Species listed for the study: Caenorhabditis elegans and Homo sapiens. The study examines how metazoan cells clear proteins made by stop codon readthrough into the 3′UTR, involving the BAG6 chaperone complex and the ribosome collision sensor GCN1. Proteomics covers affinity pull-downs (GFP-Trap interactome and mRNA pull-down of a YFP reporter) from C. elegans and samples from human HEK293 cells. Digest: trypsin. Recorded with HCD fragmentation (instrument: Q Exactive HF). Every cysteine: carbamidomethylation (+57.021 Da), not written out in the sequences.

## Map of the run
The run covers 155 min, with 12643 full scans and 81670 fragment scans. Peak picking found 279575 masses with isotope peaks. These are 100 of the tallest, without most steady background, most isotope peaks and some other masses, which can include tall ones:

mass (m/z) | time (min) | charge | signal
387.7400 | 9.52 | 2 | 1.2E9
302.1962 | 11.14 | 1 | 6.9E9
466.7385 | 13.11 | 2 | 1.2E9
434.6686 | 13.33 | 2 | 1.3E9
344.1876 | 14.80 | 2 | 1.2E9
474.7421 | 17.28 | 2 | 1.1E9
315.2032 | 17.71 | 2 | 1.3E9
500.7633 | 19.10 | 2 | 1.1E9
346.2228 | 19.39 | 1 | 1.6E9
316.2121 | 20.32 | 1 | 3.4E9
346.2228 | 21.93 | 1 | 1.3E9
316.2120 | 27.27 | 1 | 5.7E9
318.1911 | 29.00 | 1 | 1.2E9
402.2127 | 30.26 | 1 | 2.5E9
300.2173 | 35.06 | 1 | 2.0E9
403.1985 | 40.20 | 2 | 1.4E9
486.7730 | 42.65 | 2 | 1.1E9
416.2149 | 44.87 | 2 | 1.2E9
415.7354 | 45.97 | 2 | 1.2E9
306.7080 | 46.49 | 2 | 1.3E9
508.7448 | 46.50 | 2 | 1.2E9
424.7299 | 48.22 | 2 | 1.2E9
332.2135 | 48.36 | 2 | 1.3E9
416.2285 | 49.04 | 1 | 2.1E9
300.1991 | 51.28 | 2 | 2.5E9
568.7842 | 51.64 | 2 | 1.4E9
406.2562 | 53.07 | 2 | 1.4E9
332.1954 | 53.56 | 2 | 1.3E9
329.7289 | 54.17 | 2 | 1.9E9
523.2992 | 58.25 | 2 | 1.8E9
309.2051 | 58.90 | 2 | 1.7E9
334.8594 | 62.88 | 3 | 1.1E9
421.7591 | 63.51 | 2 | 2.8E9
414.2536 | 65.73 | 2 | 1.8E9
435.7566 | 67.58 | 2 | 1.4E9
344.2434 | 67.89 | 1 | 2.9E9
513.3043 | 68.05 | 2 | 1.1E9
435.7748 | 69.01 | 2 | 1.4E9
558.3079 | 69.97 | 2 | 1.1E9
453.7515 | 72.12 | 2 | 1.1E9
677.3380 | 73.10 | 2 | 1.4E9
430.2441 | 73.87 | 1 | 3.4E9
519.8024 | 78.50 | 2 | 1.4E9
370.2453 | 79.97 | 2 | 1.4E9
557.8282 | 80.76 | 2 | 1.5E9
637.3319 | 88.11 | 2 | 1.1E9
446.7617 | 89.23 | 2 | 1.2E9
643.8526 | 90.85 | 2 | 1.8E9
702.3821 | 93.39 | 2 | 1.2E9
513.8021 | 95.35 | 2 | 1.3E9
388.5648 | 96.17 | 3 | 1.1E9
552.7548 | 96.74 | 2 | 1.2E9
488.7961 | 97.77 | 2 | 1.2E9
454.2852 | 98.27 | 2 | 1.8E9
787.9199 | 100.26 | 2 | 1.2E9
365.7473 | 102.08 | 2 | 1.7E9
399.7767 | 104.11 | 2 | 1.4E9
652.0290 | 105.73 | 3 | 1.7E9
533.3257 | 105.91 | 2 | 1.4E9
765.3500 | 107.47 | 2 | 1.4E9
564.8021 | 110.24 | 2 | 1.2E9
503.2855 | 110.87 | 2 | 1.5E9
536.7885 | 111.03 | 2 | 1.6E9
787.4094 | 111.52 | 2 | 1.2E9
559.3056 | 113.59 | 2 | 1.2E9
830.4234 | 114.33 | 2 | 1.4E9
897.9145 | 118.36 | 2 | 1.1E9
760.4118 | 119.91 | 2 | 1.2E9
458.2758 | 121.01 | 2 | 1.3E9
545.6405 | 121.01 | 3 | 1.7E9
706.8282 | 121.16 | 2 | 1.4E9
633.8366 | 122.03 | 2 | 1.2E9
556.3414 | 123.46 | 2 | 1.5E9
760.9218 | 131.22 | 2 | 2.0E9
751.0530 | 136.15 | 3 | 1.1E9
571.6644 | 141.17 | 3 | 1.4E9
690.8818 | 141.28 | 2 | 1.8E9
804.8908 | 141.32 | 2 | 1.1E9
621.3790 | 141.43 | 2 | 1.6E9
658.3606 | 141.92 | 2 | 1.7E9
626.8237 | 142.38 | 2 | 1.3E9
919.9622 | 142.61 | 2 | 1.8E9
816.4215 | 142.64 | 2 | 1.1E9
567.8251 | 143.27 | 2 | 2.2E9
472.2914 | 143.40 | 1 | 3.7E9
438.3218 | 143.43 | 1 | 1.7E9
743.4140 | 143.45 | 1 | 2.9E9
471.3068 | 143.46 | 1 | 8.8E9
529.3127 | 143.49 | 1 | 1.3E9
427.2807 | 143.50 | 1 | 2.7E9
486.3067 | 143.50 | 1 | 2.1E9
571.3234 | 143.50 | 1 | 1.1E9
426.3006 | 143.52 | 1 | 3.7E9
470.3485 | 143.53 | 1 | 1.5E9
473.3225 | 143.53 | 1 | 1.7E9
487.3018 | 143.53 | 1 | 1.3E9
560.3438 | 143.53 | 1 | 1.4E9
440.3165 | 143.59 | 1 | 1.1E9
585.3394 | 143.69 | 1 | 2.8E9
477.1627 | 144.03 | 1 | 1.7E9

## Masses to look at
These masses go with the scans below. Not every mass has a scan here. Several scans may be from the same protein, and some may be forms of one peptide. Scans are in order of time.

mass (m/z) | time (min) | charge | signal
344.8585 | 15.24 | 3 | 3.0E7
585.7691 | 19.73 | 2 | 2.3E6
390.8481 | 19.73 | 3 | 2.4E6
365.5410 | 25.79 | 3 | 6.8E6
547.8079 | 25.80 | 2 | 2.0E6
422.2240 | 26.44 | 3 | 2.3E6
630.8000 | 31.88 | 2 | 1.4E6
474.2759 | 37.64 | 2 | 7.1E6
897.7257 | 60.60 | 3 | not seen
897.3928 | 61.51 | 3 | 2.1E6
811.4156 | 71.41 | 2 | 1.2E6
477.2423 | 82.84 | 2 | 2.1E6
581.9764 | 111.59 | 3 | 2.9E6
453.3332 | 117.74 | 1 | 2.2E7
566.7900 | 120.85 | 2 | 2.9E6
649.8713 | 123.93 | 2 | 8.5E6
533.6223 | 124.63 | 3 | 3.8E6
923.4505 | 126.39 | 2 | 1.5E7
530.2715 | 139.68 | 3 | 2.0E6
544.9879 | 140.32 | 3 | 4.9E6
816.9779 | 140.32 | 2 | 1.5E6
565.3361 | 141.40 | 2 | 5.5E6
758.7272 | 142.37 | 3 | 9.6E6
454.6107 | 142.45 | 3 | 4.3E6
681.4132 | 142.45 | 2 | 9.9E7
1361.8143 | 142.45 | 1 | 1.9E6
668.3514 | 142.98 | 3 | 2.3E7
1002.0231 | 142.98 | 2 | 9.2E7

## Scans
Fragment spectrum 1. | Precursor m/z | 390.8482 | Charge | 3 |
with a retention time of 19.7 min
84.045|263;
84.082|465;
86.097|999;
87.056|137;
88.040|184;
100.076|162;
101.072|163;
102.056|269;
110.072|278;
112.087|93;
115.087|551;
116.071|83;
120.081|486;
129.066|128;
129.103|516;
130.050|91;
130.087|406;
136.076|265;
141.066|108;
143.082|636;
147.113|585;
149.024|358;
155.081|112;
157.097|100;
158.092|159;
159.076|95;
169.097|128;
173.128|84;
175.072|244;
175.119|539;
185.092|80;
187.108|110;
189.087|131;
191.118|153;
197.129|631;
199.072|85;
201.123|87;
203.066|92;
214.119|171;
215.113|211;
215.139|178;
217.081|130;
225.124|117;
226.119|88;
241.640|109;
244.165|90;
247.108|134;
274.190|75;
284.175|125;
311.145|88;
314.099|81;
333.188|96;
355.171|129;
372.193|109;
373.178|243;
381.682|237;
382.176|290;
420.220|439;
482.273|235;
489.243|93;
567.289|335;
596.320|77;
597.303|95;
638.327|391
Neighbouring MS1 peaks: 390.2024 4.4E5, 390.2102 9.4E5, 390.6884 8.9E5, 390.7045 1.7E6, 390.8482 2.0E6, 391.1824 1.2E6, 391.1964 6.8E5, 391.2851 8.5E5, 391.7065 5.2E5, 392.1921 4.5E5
Best match: ELDSEDPTHK, fairly confident, 90%
Source protein: glutathione transferase (gst-35, Q8T7Z3)
Fragment matches: imm E-H2O 84.05, imm K-NH3 84.08, imm L/I 86.10, imm D 88.04, a1 102.06, imm H 110.07, y1-H2O 129.10, y1-NH3 130.09, y1 147.11, a2 215.14, b2-H2O 225.12, y4^2 241.64, y2 284.18, y4 482.27, y5 597.30
Probably co-isolated: AAAFSSAR (2+, m/z 390.70): b2 143.08, y1 175.12, b3 214.12, y3 333.19, y4 420.22, y5 567.29, y6 638.33

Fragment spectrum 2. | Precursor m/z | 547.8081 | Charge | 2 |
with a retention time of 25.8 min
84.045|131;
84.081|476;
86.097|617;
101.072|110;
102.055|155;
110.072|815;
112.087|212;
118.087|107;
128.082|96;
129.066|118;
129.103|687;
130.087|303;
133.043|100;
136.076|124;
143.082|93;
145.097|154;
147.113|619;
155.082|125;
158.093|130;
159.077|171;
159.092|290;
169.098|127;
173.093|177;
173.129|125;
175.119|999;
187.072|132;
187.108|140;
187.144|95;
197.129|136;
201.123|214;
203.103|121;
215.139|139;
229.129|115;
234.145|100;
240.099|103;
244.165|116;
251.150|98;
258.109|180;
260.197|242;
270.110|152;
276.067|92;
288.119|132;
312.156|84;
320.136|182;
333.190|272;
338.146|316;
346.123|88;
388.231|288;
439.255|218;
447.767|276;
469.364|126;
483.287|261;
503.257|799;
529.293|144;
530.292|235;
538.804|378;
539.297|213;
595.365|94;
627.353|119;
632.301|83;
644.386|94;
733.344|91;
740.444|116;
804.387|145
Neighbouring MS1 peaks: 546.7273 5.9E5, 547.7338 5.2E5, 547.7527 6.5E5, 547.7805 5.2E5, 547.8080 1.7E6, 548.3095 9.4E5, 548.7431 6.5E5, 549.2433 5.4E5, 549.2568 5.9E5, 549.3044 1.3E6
Best match: EAHLEIARR, confident, 98%
Source protein: NADH dehydrogenase [ubiquinone] 1 beta subcomplex subunit 11, mitochondrial (ndub-11, O44509)
Fragment matches: imm E-H2O 84.05, imm L/I 86.10, a1 102.06, imm H 110.07, imm R-NH3 112.09, y1-NH3 158.09, a2 173.09, y1 175.12, b3-H2O 320.14, b3 338.15, y7-NH3^2 439.26, y7^2 447.77, y8^2 483.29, prec-H2O^2 538.80, prec-NH3^2 539.30, y5-NH3 627.35, y5 644.39, y6-NH3 740.44

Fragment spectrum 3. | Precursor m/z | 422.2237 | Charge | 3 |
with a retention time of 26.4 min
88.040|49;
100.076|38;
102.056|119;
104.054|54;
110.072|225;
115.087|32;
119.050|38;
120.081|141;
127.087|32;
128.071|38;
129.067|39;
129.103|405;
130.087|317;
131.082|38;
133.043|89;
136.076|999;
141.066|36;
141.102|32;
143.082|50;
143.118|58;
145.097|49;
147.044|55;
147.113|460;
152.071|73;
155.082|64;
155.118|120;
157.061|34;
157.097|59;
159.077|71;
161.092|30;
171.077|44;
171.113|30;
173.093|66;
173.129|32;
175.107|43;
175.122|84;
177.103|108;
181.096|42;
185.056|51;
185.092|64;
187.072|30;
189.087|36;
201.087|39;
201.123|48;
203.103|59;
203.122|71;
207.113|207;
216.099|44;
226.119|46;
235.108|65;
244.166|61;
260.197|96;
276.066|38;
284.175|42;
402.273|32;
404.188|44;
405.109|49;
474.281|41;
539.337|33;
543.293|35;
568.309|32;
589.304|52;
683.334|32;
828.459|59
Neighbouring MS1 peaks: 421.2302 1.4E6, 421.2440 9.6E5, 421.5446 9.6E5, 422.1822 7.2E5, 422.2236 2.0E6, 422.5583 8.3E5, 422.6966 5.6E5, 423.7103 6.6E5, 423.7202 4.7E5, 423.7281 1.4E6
Best match: YATTSTTHAALK, confident, 99%
Source protein: Aspartyl aminopeptidase (dnpp-1, Q19087)
Fragment matches: imm H 110.07, AA-CO internal 115.09, y1-H2O 129.10, y1-NH3 130.09, imm Y 136.08, AA internal 143.08, AT-CO internal 145.10, y1 147.11, AT-H2O internal 155.08, TS-CO internal 161.09, TS-H2O internal 171.08, AT internal 173.09, TT-CO internal 175.11, TT-H2O internal 185.09, TS internal 189.09, TT internal 203.10, a2 207.11, b2 235.11, y2 260.20, y4 402.27, y8 828.46

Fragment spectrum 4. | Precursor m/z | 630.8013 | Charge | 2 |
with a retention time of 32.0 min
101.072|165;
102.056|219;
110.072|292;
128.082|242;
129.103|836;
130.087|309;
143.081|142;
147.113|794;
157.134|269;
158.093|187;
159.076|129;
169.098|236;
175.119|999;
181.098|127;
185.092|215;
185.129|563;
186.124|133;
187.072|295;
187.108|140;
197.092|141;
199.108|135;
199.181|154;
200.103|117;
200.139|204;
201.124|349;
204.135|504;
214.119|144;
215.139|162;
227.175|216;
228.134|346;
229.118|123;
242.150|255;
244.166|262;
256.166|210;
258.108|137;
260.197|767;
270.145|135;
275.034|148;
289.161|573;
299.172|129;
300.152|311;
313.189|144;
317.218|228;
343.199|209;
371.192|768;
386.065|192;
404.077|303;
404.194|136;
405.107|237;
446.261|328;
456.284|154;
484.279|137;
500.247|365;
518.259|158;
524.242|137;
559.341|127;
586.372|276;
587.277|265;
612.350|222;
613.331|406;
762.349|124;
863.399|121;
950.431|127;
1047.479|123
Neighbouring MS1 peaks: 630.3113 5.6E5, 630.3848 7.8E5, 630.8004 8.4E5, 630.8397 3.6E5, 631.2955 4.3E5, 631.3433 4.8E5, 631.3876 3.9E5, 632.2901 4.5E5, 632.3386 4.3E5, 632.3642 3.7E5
Best match: VNPSTGVSDCPK, fairly confident, 90%
Source protein: ShKT domain-containing protein (C54D10.3, Q18827)
Fragment matches: y1-H2O 129.10, y1-NH3 130.09, y1 147.11, a2 186.12, b2-NH3 197.09, b2 214.12, y2 244.17, y3 404.19, y10^2 524.24, y7 762.35, y8 863.40, y9 950.43, y10 1047.48

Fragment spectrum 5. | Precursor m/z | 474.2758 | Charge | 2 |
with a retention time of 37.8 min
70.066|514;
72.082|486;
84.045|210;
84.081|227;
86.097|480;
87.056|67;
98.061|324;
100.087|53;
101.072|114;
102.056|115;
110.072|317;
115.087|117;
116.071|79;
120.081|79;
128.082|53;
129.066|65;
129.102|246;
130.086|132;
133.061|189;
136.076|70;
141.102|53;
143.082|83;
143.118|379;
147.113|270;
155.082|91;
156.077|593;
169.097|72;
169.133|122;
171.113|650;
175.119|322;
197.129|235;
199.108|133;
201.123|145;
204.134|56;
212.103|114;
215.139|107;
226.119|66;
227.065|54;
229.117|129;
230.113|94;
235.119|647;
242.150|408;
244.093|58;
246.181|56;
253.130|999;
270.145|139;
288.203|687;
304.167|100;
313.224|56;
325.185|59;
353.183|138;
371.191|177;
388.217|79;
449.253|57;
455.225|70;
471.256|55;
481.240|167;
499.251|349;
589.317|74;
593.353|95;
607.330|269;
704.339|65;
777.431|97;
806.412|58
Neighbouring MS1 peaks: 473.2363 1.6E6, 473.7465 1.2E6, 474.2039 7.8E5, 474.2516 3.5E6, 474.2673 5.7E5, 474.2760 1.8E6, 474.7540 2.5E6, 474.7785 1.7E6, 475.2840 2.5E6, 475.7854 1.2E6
Best match: VAAFDRLR, tentative, 40%; another sequence or form, tentative, 60%
Source protein: Zip homologous protein 4 (zhp-4, Q8MYP1), if the peptide is right
Fragment matches: imm V 72.08, imm L/I 86.10, imm F 120.08, a2 143.12, b2 171.11, y1 175.12, b3 242.15, y2 288.20, y6 777.43

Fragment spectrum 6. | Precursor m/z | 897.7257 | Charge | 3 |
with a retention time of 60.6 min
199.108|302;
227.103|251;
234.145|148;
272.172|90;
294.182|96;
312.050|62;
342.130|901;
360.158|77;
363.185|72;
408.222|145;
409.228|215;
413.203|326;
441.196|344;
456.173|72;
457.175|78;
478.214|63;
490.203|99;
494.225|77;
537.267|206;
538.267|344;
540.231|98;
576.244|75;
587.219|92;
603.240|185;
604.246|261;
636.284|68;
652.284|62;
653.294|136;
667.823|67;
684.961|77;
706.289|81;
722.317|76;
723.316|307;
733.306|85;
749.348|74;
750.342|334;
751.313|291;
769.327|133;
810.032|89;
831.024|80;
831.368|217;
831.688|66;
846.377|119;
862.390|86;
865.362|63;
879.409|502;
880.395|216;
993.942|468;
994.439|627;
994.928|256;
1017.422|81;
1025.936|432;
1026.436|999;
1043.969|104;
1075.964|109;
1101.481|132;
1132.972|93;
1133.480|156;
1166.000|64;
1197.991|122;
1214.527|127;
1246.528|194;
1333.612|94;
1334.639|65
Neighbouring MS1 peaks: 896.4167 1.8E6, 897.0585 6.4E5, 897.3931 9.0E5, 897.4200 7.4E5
Best match: PTPEDVPM[+15.9949]DENDAGRVAEGSQ[+0.9840]DESK via the M+1 peak, fairly confident, 85%; another sequence or form, doubtful, 15%
Source protein: Ubiquitin carboxyl-terminal hydrolase (usp-4, V6CJY2)
Fragment matches: b2 199.11, y2 234.15, PED internal 342.13, y3 363.19, PEDV internal 441.20, y4 478.21, b5 540.23, y13^2 667.82, y7-H2O 733.31, y7 751.31, b8-H2O 865.36, y19-H2O^2 1017.42, y19^2 1026.44, y20-CH4SO^2 1043.97, y20^2 1075.96, y21-CH4SO^2 1101.48, y21^2 1133.48, y22-CH4SO^2 1166.00, y22^2 1197.99, y23-CH4SO^2 1214.53, y23^2 1246.53, y13 1334.64

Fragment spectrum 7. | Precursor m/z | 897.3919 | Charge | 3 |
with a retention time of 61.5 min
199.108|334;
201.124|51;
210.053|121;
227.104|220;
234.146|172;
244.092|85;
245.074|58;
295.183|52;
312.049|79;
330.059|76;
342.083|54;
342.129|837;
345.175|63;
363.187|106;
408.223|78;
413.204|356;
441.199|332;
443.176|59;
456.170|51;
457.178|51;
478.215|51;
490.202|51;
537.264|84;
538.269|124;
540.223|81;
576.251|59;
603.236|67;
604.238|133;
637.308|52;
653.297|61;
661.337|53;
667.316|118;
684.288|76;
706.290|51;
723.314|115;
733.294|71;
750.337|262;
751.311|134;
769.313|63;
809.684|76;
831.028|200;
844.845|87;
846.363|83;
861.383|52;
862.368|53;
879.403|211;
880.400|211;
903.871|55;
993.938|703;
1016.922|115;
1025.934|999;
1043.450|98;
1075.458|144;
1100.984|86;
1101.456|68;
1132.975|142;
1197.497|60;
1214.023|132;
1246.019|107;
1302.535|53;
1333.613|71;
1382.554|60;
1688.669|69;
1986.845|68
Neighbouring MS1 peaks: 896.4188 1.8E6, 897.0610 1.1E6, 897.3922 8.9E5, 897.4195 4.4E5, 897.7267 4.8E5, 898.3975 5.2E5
Best match: PTPEDVPM[+15.9949]DENDAGRVAEGSQDESK via the M+1 peak, leaning, 75%; PTPEDVP[+15.9949]MDENDAGRVAEGSQDESK via the M+1 peak, doubtful, 10%
The fragments leave the site open.
Source protein: Ubiquitin carboxyl-terminal hydrolase (usp-4, V6CJY2)
Fragment matches, assuming the first: b2 199.11, y2 234.15, DAG internal 244.09, PED internal 342.13, y3-H2O 345.18, y3 363.19, PEDV internal 441.20, TPED internal 443.18, y4 478.22, b5 540.22, y13^2 667.32, y7-NH3 733.29, y7 750.34, y16^2 846.36, b16-H2O^2 861.38, y17^2 903.87, y19-H2O^2 1016.92, y19^2 1025.93, y20^2 1075.46, y21-CH4SO^2 1100.98, y21^2 1132.98, y22^2 1197.50, y23-CH4SO^2 1214.02, y23^2 1246.02, y13 1333.61, y19-CH4SO 1986.85

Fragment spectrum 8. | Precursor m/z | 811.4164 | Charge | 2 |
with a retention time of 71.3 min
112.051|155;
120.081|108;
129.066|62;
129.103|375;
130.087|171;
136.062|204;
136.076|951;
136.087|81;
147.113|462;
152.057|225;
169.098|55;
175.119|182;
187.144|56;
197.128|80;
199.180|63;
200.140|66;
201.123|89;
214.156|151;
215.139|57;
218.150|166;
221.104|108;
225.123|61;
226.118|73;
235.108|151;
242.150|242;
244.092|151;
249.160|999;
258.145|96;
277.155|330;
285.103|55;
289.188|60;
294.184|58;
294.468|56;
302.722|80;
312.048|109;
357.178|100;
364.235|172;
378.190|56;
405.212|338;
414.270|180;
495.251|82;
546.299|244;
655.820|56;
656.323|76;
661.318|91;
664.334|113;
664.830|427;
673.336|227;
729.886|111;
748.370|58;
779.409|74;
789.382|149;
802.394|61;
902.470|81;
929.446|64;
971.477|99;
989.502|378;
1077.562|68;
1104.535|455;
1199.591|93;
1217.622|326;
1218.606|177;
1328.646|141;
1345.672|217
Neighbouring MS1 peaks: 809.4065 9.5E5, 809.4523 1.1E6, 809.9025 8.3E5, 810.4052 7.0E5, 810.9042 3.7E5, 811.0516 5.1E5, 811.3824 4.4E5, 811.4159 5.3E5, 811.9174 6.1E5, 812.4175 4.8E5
Best match: YIQLDSLQDRNEK, confident, 99%
Source protein: Malic enzyme (men-1, Q9U296)
Fragment matches: y1-H2O 129.10, y1-NH3 130.09, imm Y 136.08, y1 147.11, SL internal 201.12, IQ-CO internal 214.16, IQ internal 242.15, QD internal 244.09, a2 249.16, y2-H2O 258.15, b2 277.16, QLD internal 357.18, b3 405.21, y8^2 495.25, y4 546.30, y5 661.32, y11-H2O^2 664.33, b11-H2O^2 664.83, y11^2 673.34, y12^2 729.89, y6 789.38, prec-H2O^2 802.39, y7 902.47, y8-H2O 971.48, y8 989.50, y9 1104.54, y10-H2O 1199.59, y10 1217.62, b11-H2O 1328.65, y11 1345.67

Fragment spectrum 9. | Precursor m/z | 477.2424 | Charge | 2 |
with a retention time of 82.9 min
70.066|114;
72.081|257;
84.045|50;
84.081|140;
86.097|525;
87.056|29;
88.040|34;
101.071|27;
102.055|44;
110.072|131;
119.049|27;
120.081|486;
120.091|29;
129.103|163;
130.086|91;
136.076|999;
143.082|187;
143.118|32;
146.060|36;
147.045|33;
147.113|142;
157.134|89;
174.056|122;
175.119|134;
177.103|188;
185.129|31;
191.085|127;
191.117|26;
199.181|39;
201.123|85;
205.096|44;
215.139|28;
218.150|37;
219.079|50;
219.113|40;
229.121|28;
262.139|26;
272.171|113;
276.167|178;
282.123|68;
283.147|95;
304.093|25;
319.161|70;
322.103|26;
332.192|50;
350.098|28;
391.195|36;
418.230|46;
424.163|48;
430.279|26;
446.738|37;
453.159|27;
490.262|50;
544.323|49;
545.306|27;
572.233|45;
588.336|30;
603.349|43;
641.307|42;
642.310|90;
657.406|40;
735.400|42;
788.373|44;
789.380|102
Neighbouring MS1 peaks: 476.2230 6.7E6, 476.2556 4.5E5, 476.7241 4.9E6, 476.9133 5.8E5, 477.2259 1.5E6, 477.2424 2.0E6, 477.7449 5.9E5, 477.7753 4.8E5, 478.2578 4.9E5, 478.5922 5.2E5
Best match: SMFAVVGDK, confident, 99%
Source protein: RNA cytidine acetyltransferase (nath-10, O01757)
Fragment matches: imm V 72.08, imm K-NH3 84.08, imm D 88.04, imm F 120.08, y1-H2O 129.10, y1-NH3 130.09, y1 147.11, a2 191.09, b2 219.08, y2 262.14, y3 319.16, y4 418.23, y6 588.34, y7 735.40

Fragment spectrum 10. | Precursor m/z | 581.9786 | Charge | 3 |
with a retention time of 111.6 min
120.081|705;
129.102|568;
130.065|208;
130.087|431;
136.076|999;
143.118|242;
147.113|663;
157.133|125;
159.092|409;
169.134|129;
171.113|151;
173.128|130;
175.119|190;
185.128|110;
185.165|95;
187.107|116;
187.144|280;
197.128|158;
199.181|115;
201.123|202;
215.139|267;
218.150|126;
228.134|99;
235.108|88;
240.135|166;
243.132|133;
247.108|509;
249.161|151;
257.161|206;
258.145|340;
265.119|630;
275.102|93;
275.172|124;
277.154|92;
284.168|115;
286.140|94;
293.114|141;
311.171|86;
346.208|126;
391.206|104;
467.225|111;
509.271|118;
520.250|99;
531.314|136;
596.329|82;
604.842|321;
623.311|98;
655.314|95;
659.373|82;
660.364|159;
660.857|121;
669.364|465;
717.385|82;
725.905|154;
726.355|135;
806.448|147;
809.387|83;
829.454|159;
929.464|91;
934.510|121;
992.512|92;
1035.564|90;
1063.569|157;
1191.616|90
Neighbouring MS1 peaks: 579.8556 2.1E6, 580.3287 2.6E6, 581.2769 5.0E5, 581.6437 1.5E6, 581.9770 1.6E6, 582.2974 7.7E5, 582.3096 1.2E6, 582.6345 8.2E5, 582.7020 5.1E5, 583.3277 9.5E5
Best match: EYIESFRPVLYAQK via the M+1 peak, confident, 99%
Source protein: glutathione transferase (gst-35, Q8T7Z3)
Fragment matches: imm F 120.08, y1-H2O 129.10, y1-NH3 130.09, imm Y 136.08, y1 147.11, PV-CO internal 169.13, PV internal 197.13, IE-CO internal 215.14, SF internal 235.11, IE internal 243.13, YI-CO internal 249.16, y2-H2O 257.16, y2-NH3 258.15, a2 265.12, b2-H2O 275.10, y2 275.17, YI internal 277.15, b2 293.11, y3 346.21, SFR internal 391.21, y4 509.27, ESFR internal 520.25, y10-NH3^2 596.33, y10^2 604.84, y11-H2O^2 660.36, y11-NH3^2 660.86, y11^2 669.36, y12^2 725.91

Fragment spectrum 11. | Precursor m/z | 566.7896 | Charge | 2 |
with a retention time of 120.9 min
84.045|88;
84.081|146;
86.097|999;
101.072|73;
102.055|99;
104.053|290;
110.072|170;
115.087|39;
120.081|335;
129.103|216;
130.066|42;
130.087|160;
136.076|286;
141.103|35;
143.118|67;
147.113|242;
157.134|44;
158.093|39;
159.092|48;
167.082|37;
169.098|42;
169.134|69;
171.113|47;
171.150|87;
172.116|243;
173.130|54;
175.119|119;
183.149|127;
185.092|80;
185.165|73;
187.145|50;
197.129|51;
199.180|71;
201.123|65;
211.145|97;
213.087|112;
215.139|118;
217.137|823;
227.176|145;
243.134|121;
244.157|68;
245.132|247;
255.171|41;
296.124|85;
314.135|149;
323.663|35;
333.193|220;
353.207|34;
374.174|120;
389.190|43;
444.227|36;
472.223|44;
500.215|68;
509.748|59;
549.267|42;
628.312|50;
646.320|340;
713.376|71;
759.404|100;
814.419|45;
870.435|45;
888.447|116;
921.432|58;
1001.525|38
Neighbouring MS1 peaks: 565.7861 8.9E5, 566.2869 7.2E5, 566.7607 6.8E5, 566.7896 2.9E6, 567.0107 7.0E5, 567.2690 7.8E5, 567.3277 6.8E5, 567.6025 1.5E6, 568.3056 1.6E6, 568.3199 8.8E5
Best match: MLELPSEWK, confident, 99%
Source protein: Patatin-like phospholipase domain-containing protein ZK370.4 (ZK370.4, Q02331)
Fragment matches: imm E-H2O 84.05, imm K-NH3 84.08, imm L/I 86.10, imm E 102.06, imm M 104.05, y1-H2O 129.10, y1-NH3 130.09, y1 147.11, imm W 159.09, PS-H2O internal 167.08, LP-CO internal 183.15, PS internal 185.09, LP internal 211.15, LE-CO internal 215.14, a2 217.14, LE internal 243.13, b2 245.13, PSE-H2O internal 296.12, PSE internal 314.14, y5^2 323.66, y2 333.19, b3 374.17, y3-H2O 444.23, PSEW internal 500.22, y4 549.27, y5-H2O 628.31, y5 646.32, y6 759.40, y7-H2O 870.44, y7 888.45, y8 1001.53

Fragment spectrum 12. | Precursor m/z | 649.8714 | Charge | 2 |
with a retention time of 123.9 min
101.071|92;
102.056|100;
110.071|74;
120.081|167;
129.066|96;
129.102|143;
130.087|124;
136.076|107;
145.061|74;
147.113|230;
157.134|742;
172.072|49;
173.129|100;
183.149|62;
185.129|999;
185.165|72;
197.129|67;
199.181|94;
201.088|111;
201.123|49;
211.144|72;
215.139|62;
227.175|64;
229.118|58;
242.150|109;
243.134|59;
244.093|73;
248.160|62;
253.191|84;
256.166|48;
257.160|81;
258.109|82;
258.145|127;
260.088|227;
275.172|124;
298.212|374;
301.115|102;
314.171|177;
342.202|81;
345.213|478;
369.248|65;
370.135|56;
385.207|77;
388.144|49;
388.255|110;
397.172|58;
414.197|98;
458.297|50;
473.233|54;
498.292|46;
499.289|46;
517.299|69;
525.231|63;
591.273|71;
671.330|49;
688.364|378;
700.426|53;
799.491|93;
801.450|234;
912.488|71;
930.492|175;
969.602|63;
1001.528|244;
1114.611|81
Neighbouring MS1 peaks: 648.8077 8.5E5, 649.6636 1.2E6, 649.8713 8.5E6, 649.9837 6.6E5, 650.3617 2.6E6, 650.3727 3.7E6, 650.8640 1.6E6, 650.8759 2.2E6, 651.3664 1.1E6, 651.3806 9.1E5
Best match: ALLAELGNELQK, confident, 99%
Source protein: RNA cytidine acetyltransferase (nath-10, O01757)
Fragment matches: imm Q 101.07, imm E 102.06, y1-H2O 129.10, y1-NH3 130.09, y1 147.11, a2 157.13, GN internal 172.07, b2 185.13, LL-CO internal 199.18, AE internal 201.09, EL-CO internal 215.14, LL internal 227.18, LQ internal 242.15, EL internal 243.13, NE internal 244.09, y2-H2O 257.16, y2-NH3 258.15, y2 275.17, b3 298.21, GNE internal 301.12, LAE internal 314.17, b4 369.25, y3 388.26, ELGN internal 414.20, b5 498.29, y4-H2O 499.29, y4 517.30, y6-NH3 671.33, y6 688.36, y7 801.45, y8 930.49, y9 1001.53, y10 1114.61

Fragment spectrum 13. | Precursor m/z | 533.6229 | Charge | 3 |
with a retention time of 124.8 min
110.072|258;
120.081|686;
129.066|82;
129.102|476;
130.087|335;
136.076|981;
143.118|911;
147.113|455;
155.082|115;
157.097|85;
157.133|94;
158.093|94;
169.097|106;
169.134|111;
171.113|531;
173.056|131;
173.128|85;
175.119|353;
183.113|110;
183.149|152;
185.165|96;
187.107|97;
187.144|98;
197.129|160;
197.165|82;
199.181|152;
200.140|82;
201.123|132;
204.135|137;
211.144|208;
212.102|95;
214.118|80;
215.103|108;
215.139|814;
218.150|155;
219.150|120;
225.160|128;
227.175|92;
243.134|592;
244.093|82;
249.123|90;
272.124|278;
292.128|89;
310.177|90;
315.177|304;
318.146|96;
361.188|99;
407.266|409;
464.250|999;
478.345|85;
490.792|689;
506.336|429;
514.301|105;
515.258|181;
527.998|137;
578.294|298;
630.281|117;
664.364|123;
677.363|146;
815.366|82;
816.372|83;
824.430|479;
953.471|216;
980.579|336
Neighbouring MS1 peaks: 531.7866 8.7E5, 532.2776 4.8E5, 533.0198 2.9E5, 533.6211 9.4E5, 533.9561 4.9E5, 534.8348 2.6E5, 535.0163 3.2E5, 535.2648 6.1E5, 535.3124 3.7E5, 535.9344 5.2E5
Best match: unassigned

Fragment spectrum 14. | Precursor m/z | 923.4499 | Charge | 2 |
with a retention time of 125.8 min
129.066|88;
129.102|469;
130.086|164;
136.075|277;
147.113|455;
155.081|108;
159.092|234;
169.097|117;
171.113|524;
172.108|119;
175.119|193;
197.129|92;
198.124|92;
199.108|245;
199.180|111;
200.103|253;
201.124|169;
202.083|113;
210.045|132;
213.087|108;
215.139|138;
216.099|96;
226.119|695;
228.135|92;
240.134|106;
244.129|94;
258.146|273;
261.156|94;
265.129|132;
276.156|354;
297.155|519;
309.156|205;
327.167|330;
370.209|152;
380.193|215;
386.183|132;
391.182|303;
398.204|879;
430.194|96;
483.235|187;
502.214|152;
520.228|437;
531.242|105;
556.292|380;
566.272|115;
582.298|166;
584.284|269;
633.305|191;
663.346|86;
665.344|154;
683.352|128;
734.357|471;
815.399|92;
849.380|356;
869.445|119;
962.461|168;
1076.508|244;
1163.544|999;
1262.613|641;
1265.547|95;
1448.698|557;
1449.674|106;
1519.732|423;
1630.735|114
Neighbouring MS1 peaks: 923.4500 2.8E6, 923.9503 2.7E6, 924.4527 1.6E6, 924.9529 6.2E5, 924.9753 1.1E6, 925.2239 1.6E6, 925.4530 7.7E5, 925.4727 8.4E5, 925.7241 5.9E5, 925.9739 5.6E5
Best match: TPQAWVSNLDTIEDEK, confident, 99%
Source protein: Large ribosomal subunit protein uL4m (mrpl-4, O17005)
Fragment matches: y1-H2O 129.10, y1-NH3 130.09, y1 147.11, imm W 159.09, a2 171.11, QA-CO internal 172.11, TI-H2O internal 197.13, PQ-CO internal 198.12, b2 199.11, QA internal 200.10, SN internal 202.08, TI internal 215.14, PQ internal 226.12, NL internal 228.14, y2-H2O 258.15, y2 276.16, PQA internal 297.16, b3-H2O 309.16, b3 327.17, a4 370.21, b4-H2O 380.19, QAW internal 386.18, y3 391.18, b4 398.20, SNLD internal 430.19, PQAW internal 483.24, y4-H2O 502.21, y4 520.23, a5 556.29, b5-H2O 566.27, b5 584.28, y5 633.31, b6-H2O 665.34, b6 683.35, y6 734.36, y14-H2O^2 815.40, y7 849.38, y8 962.46, y9 1076.51, y10 1163.54, y11 1262.61, y12 1448.70, y13 1519.73

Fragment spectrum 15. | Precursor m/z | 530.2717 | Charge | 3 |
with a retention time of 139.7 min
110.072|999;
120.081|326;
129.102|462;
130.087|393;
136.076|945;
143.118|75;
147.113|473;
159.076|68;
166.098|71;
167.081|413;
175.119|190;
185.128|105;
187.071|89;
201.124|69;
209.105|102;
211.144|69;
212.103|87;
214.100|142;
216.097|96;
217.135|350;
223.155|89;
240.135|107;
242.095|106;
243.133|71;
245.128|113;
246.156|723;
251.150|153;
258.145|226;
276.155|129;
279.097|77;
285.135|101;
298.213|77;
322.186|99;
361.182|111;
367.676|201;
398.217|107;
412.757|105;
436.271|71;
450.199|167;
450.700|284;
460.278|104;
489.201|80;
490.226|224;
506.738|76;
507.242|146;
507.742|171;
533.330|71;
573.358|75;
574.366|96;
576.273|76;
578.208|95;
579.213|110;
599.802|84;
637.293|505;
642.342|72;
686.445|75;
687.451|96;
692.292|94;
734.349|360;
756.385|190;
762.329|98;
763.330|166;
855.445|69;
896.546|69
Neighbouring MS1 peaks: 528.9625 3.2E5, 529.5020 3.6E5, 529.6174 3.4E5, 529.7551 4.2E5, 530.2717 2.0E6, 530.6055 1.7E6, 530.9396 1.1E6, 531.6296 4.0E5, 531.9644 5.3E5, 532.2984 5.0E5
Best match: MLFHLGGVPFEDAR, confident, 99%
Source protein: glutathione transferase (gst-35, Q8T7Z3)
Fragment matches: imm H 110.07, imm F 120.08, y1 175.12, a2 217.14, b2 245.13, y2 246.16, y3 361.18, y6^2 367.68, LFH internal 398.22, PFED internal 489.20, y4 490.23, y5 637.29, b5 642.34, y6 734.35, b7 756.39, b8 855.45

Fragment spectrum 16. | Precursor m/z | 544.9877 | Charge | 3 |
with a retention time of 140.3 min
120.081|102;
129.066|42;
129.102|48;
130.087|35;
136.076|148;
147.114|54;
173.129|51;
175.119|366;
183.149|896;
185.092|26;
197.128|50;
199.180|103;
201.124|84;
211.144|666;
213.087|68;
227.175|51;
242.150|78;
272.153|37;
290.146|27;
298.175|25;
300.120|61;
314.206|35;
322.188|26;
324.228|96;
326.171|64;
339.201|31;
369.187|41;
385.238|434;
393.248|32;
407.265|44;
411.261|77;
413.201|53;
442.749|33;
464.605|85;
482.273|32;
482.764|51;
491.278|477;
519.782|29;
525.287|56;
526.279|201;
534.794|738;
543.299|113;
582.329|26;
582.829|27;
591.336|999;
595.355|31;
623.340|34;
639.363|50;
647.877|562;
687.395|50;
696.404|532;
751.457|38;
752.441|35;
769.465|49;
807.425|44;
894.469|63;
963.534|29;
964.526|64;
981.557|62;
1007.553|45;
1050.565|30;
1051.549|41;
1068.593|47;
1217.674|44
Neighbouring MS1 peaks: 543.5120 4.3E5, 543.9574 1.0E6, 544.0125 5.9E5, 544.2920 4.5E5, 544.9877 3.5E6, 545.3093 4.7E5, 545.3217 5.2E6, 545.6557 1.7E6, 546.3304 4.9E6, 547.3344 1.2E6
Best match: AGLPLISPDLIPRDR, confident, 99%
Source protein: NADH dehydrogenase [ubiquinone] 1 beta subcomplex subunit 11, mitochondrial (ndub-11, O44509)
Fragment matches: b2 129.07, IS-CO internal 173.13, y1 175.12, LP-CO internal 183.15, SP internal 185.09, LI-CO internal 199.18, IS internal 201.12, LP internal 211.14, PD internal 213.09, LI internal 227.18, b3 242.15, y4^2 272.15, y2 290.15, ISP internal 298.18, SPD internal 300.12, LIS internal 314.21, LPL internal 324.23, PDL internal 326.17, b4 339.20, PRD internal 369.19, y6^2 385.24, PLIS internal 411.26, ISPD internal 413.20, y7^2 442.75, y12^3 464.61, y8-H2O^2 482.27, y8-NH3^2 482.76, y8^2 491.28, y4-H2O 525.29, y4-NH3 526.28, y9^2 534.79, y4 543.30, y10-H2O^2 582.33, y10-H2O^2+i 582.83, y10^2 591.34, PLISPD internal 623.34, y5-NH3 639.36, y11^2 647.88, y12-H2O^2 687.40, y12^2 696.40, y6-H2O 751.46, y6-NH3 752.44, y6 769.47, y8-H2O 963.53, y8-NH3 964.53, y9-H2O 1050.57, y9-NH3 1051.55

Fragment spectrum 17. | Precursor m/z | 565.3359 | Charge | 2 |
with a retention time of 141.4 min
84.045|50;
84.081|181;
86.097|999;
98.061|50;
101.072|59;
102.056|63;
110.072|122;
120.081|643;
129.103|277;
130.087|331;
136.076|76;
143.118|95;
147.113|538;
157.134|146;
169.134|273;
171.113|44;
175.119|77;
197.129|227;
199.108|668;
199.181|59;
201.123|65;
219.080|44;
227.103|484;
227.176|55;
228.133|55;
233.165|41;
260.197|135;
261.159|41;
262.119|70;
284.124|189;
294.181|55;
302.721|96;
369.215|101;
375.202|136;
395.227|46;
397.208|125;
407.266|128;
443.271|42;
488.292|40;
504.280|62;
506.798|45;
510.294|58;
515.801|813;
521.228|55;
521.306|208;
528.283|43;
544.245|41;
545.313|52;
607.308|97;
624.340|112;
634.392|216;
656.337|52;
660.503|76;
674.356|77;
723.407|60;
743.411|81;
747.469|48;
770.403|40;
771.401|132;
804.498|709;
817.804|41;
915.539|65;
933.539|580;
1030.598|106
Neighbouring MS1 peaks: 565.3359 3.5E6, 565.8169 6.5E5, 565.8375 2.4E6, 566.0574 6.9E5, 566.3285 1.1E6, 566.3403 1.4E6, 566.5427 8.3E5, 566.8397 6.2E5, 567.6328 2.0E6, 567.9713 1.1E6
Best match: VPEGLLNFIK, confident, 99%
Source protein: Patatin-like phospholipase domain-containing protein ZK370.4 (ZK370.4, Q02331)
Fragment matches: imm E-H2O 84.05, imm K-NH3 84.08, imm L/I 86.10, imm E 102.06, imm F 120.08, y1-H2O 129.10, y1-NH3 130.09, GL-CO internal 143.12, y1 147.11, a2 169.13, GL internal 171.11, b2 197.13, PE-CO internal 199.11, LL-CO internal 199.18, PE internal 227.10, LL internal 227.18, LN internal 228.13, FI-CO internal 233.17, y2 260.20, FI internal 261.16, NF internal 262.12, PEG internal 284.12, LNF internal 375.20, PEGL internal 397.21, y3 407.27, y4-NH3 504.28, y9-H2O^2 506.80, PEGLL internal 510.29, y9^2 515.80, y4 521.31, PEGLLN internal 624.34, y5 634.39, b7 723.41, y6 747.47, y7 804.50, y8-H2O 915.54, y8 933.54, y9 1030.60

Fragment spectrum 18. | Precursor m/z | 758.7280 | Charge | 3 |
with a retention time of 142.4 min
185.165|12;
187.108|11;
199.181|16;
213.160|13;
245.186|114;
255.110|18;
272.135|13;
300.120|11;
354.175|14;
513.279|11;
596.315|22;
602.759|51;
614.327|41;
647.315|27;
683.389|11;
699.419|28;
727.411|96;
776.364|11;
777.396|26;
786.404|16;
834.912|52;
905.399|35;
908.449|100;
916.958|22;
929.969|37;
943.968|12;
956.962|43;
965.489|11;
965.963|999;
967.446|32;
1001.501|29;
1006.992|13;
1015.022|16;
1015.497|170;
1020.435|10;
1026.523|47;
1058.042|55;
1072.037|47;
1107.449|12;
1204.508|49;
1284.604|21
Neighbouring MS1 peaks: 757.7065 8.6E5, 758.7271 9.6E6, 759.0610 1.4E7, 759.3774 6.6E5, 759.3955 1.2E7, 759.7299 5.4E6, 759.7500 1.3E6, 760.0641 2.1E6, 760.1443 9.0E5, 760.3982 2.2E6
Best match: DRVAATLPSDEELRDFDVLI, confident, 99%
Source protein: NADH dehydrogenase [ubiquinone] 1 beta subcomplex subunit 11, mitochondrial (ndub-11, O44509)
Fragment matches: VL-CO internal 185.17, VL internal 213.16, y2 245.19, b2-NH3 255.11, b2 272.14, PSD internal 300.12, b3-NH3 354.18, b5 513.28, b6-H2O 596.32, b6 614.33, a7 699.42, b7 727.41, b14^2 777.40, b15^2 834.91, b16^2 908.45, y17-NH3^2 943.97, b17-H2O^2 956.96, b17^2 965.96, b18-NH3^2 1006.99, b18^2 1015.50, b10 1026.52, b19^2 1072.04, b12 1284.60

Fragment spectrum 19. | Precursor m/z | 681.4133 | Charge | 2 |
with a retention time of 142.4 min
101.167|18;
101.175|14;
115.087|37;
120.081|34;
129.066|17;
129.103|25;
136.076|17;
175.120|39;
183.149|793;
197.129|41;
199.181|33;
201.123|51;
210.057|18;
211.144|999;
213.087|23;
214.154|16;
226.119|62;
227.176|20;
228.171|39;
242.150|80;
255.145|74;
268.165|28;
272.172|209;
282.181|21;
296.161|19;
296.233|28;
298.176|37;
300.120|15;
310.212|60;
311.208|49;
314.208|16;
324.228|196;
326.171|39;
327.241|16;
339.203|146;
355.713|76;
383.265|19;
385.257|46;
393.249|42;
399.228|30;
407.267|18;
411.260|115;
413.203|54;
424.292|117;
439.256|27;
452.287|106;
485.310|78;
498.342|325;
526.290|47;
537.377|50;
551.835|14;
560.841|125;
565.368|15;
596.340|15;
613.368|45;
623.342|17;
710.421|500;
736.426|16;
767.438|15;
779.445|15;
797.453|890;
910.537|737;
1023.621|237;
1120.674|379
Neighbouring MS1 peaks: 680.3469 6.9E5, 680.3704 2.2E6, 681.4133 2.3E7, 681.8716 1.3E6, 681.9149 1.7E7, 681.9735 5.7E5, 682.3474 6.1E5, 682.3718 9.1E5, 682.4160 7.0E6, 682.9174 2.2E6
Relative to scan 16, the neutral mass is about 271.13 Da lighter. Recurring here: that scan's b2, b3, b4 and y1. Moved by the same mass, divided by the ion's charge: scan 16's y4 to 272.17 (y2 here), y6 to 498.34 (y4 here), y8^2 to 355.71 (y6^2 here), y9^2 to 399.23 (y7^2 here), y12^2 to 560.84 (y10^2 here).
Best match: AGLPLISPDLIPR, confident, 99%
Source protein: NADH dehydrogenase [ubiquinone] 1 beta subcomplex subunit 11, mitochondrial (ndub-11, O44509)
Fragment matches: b2 129.07, y1 175.12, LP-CO internal 183.15, LI-CO internal 199.18, IS internal 201.12, LP internal 211.14, PD internal 213.09, a3 214.15, LI internal 227.18, b3 242.15, y2-NH3 255.15, GLP internal 268.17, y2 272.17, ISP internal 298.18, SPD internal 300.12, a4 311.21, LIS internal 314.21, LPL internal 324.23, PDL internal 326.17, b4 339.20, y6^2 355.71, y3 385.26, y7^2 399.23, PLIS internal 411.26, ISPD internal 413.20, a5 424.29, PDLI internal 439.26, b5 452.29, y4 498.34, a6 537.38, y10-H2O^2 551.84, y10^2 560.84, b6 565.37, y5-NH3 596.34, y5 613.37, PLISPD internal 623.34, y6 710.42, y7-H2O 779.45, y7 797.45, y8 910.54, y9 1023.62, y10 1120.67

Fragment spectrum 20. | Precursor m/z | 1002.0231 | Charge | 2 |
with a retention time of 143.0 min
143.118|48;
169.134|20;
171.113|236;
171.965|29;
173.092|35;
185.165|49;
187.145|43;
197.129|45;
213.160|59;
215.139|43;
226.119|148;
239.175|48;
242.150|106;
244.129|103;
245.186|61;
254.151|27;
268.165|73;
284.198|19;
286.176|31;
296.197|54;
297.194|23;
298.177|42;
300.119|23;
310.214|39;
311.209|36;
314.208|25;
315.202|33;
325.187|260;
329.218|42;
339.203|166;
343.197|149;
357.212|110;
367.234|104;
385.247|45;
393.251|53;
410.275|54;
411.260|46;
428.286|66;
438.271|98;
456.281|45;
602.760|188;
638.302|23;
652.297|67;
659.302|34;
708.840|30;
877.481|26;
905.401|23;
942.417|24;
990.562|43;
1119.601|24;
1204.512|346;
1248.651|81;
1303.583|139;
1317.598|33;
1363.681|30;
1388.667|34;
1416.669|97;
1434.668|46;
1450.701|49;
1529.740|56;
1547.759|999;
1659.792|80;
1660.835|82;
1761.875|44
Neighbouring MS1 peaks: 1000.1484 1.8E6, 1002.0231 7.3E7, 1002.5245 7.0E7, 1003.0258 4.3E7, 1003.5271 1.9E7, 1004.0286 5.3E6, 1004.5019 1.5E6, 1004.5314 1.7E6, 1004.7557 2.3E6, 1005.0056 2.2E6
Relative to scan 18, this peptide measures about 271.13 Da lighter. Recurring here: that scan's y2. Moved by the same mass: scan 18's b5 to 242.15 (b3 here), b6 to 343.20 (b4 here), b7 to 456.28 (b5 here).
Best match: VAATLPSDEELRDFDVLI, confident, 99%
Source protein: NADH dehydrogenase [ubiquinone] 1 beta subcomplex subunit 11, mitochondrial (ndub-11, O44509)
Fragment matches: a2 143.12, b2 171.11, AT internal 173.09, VL-CO internal 185.17, TL-CO internal 187.15, TL-H2O internal 197.13, VL internal 213.16, TL internal 215.14, AAT-H2O internal 226.12, b3 242.15, AAT internal 244.13, y2 245.19, ATL-H2O internal 268.17, ATL internal 286.18, LPS internal 298.18, PSD internal 300.12, a4 315.20, b4-H2O 325.19, b4 343.20, AATL internal 357.21, a5 428.29, b5-H2O 438.27, b5 456.28, y7 877.48, y8 990.56, y9 1119.60, y10 1248.65, y11 1363.68, y12 1450.70, y13-H2O 1529.74, y13 1547.76, b15 1659.79, y14 1660.84, y15 1761.88

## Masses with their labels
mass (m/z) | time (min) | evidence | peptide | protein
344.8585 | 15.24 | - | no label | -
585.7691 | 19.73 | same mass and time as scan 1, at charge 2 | ELDSEDPTHK | gst-35
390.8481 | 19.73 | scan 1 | ELDSEDPTHK | gst-35
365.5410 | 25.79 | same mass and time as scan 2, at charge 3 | EAHLEIARR | ndub-11
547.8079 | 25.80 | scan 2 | EAHLEIARR | ndub-11
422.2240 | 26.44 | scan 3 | YATTSTTHAALK | dnpp-1
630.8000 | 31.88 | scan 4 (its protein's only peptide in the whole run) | VNPSTGVSDCPK | C54D10.3 (rests on one peptide)
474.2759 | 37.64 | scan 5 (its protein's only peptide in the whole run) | VAAFDRLR (only a guess) | zhp-4, if the peptide is right (rests on one peptide)
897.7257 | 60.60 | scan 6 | PTPEDVPM[+15.9949]DENDAGRVAEGSQ[+0.9840]DESK via the M+1 peak | usp-4
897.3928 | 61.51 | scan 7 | PTPEDVPM[+15.9949]DENDAGRVAEGSQDESK via the M+1 peak (site uncertain) | usp-4
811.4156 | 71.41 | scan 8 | YIQLDSLQDRNEK | men-1
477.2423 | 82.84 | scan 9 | SMFAVVGDK | nath-10
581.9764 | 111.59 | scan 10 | EYIESFRPVLYAQK via the M+1 peak | gst-35
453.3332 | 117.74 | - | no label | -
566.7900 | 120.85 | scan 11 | MLELPSEWK | ZK370.4
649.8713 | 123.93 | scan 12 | ALLAELGNELQK | nath-10
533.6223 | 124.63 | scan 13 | no label | -
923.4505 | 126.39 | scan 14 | TPQAWVSNLDTIEDEK | mrpl-4
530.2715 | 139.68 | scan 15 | MLFHLGGVPFEDAR | gst-35
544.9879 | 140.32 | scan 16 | AGLPLISPDLIPRDR | ndub-11
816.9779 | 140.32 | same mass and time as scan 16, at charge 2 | AGLPLISPDLIPRDR | ndub-11
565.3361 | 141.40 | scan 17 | VPEGLLNFIK | ZK370.4
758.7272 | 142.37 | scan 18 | DRVAATLPSDEELRDFDVLI | ndub-11
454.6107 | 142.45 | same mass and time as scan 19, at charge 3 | AGLPLISPDLIPR | ndub-11
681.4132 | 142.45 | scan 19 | AGLPLISPDLIPR | ndub-11
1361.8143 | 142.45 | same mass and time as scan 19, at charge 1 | AGLPLISPDLIPR | ndub-11
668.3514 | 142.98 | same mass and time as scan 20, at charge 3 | VAATLPSDEELRDFDVLI | ndub-11
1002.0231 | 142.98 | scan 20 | VAATLPSDEELRDFDVLI | ndub-11

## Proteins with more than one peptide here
- Scans 1, 10 and 15: 3 peptides of glutathione transferase (gst-35, Q8T7Z3). These scans cover residues 20-33, 106-119 and 182-191 of its 218 residues.
- Scans 2, 16, 18, 19 and 20: 5 peptides of NADH dehydrogenase [ubiquinone] 1 beta subcomplex subunit 11, mitochondrial (ndub-11, O44509). These scans cover residues 138-146 and 149-181 of its 181 residues.
- Scans 9 and 12: 2 peptides of RNA cytidine acetyltransferase (nath-10, O01757). These scans cover residues 23-31 and 970-981 of its 1043 residues.
- Scans 11 and 17: 2 peptides of Patatin-like phospholipase domain-containing protein ZK370.4 (ZK370.4, Q02331). These scans cover residues 247-255 and 666-675 of its 1353 residues.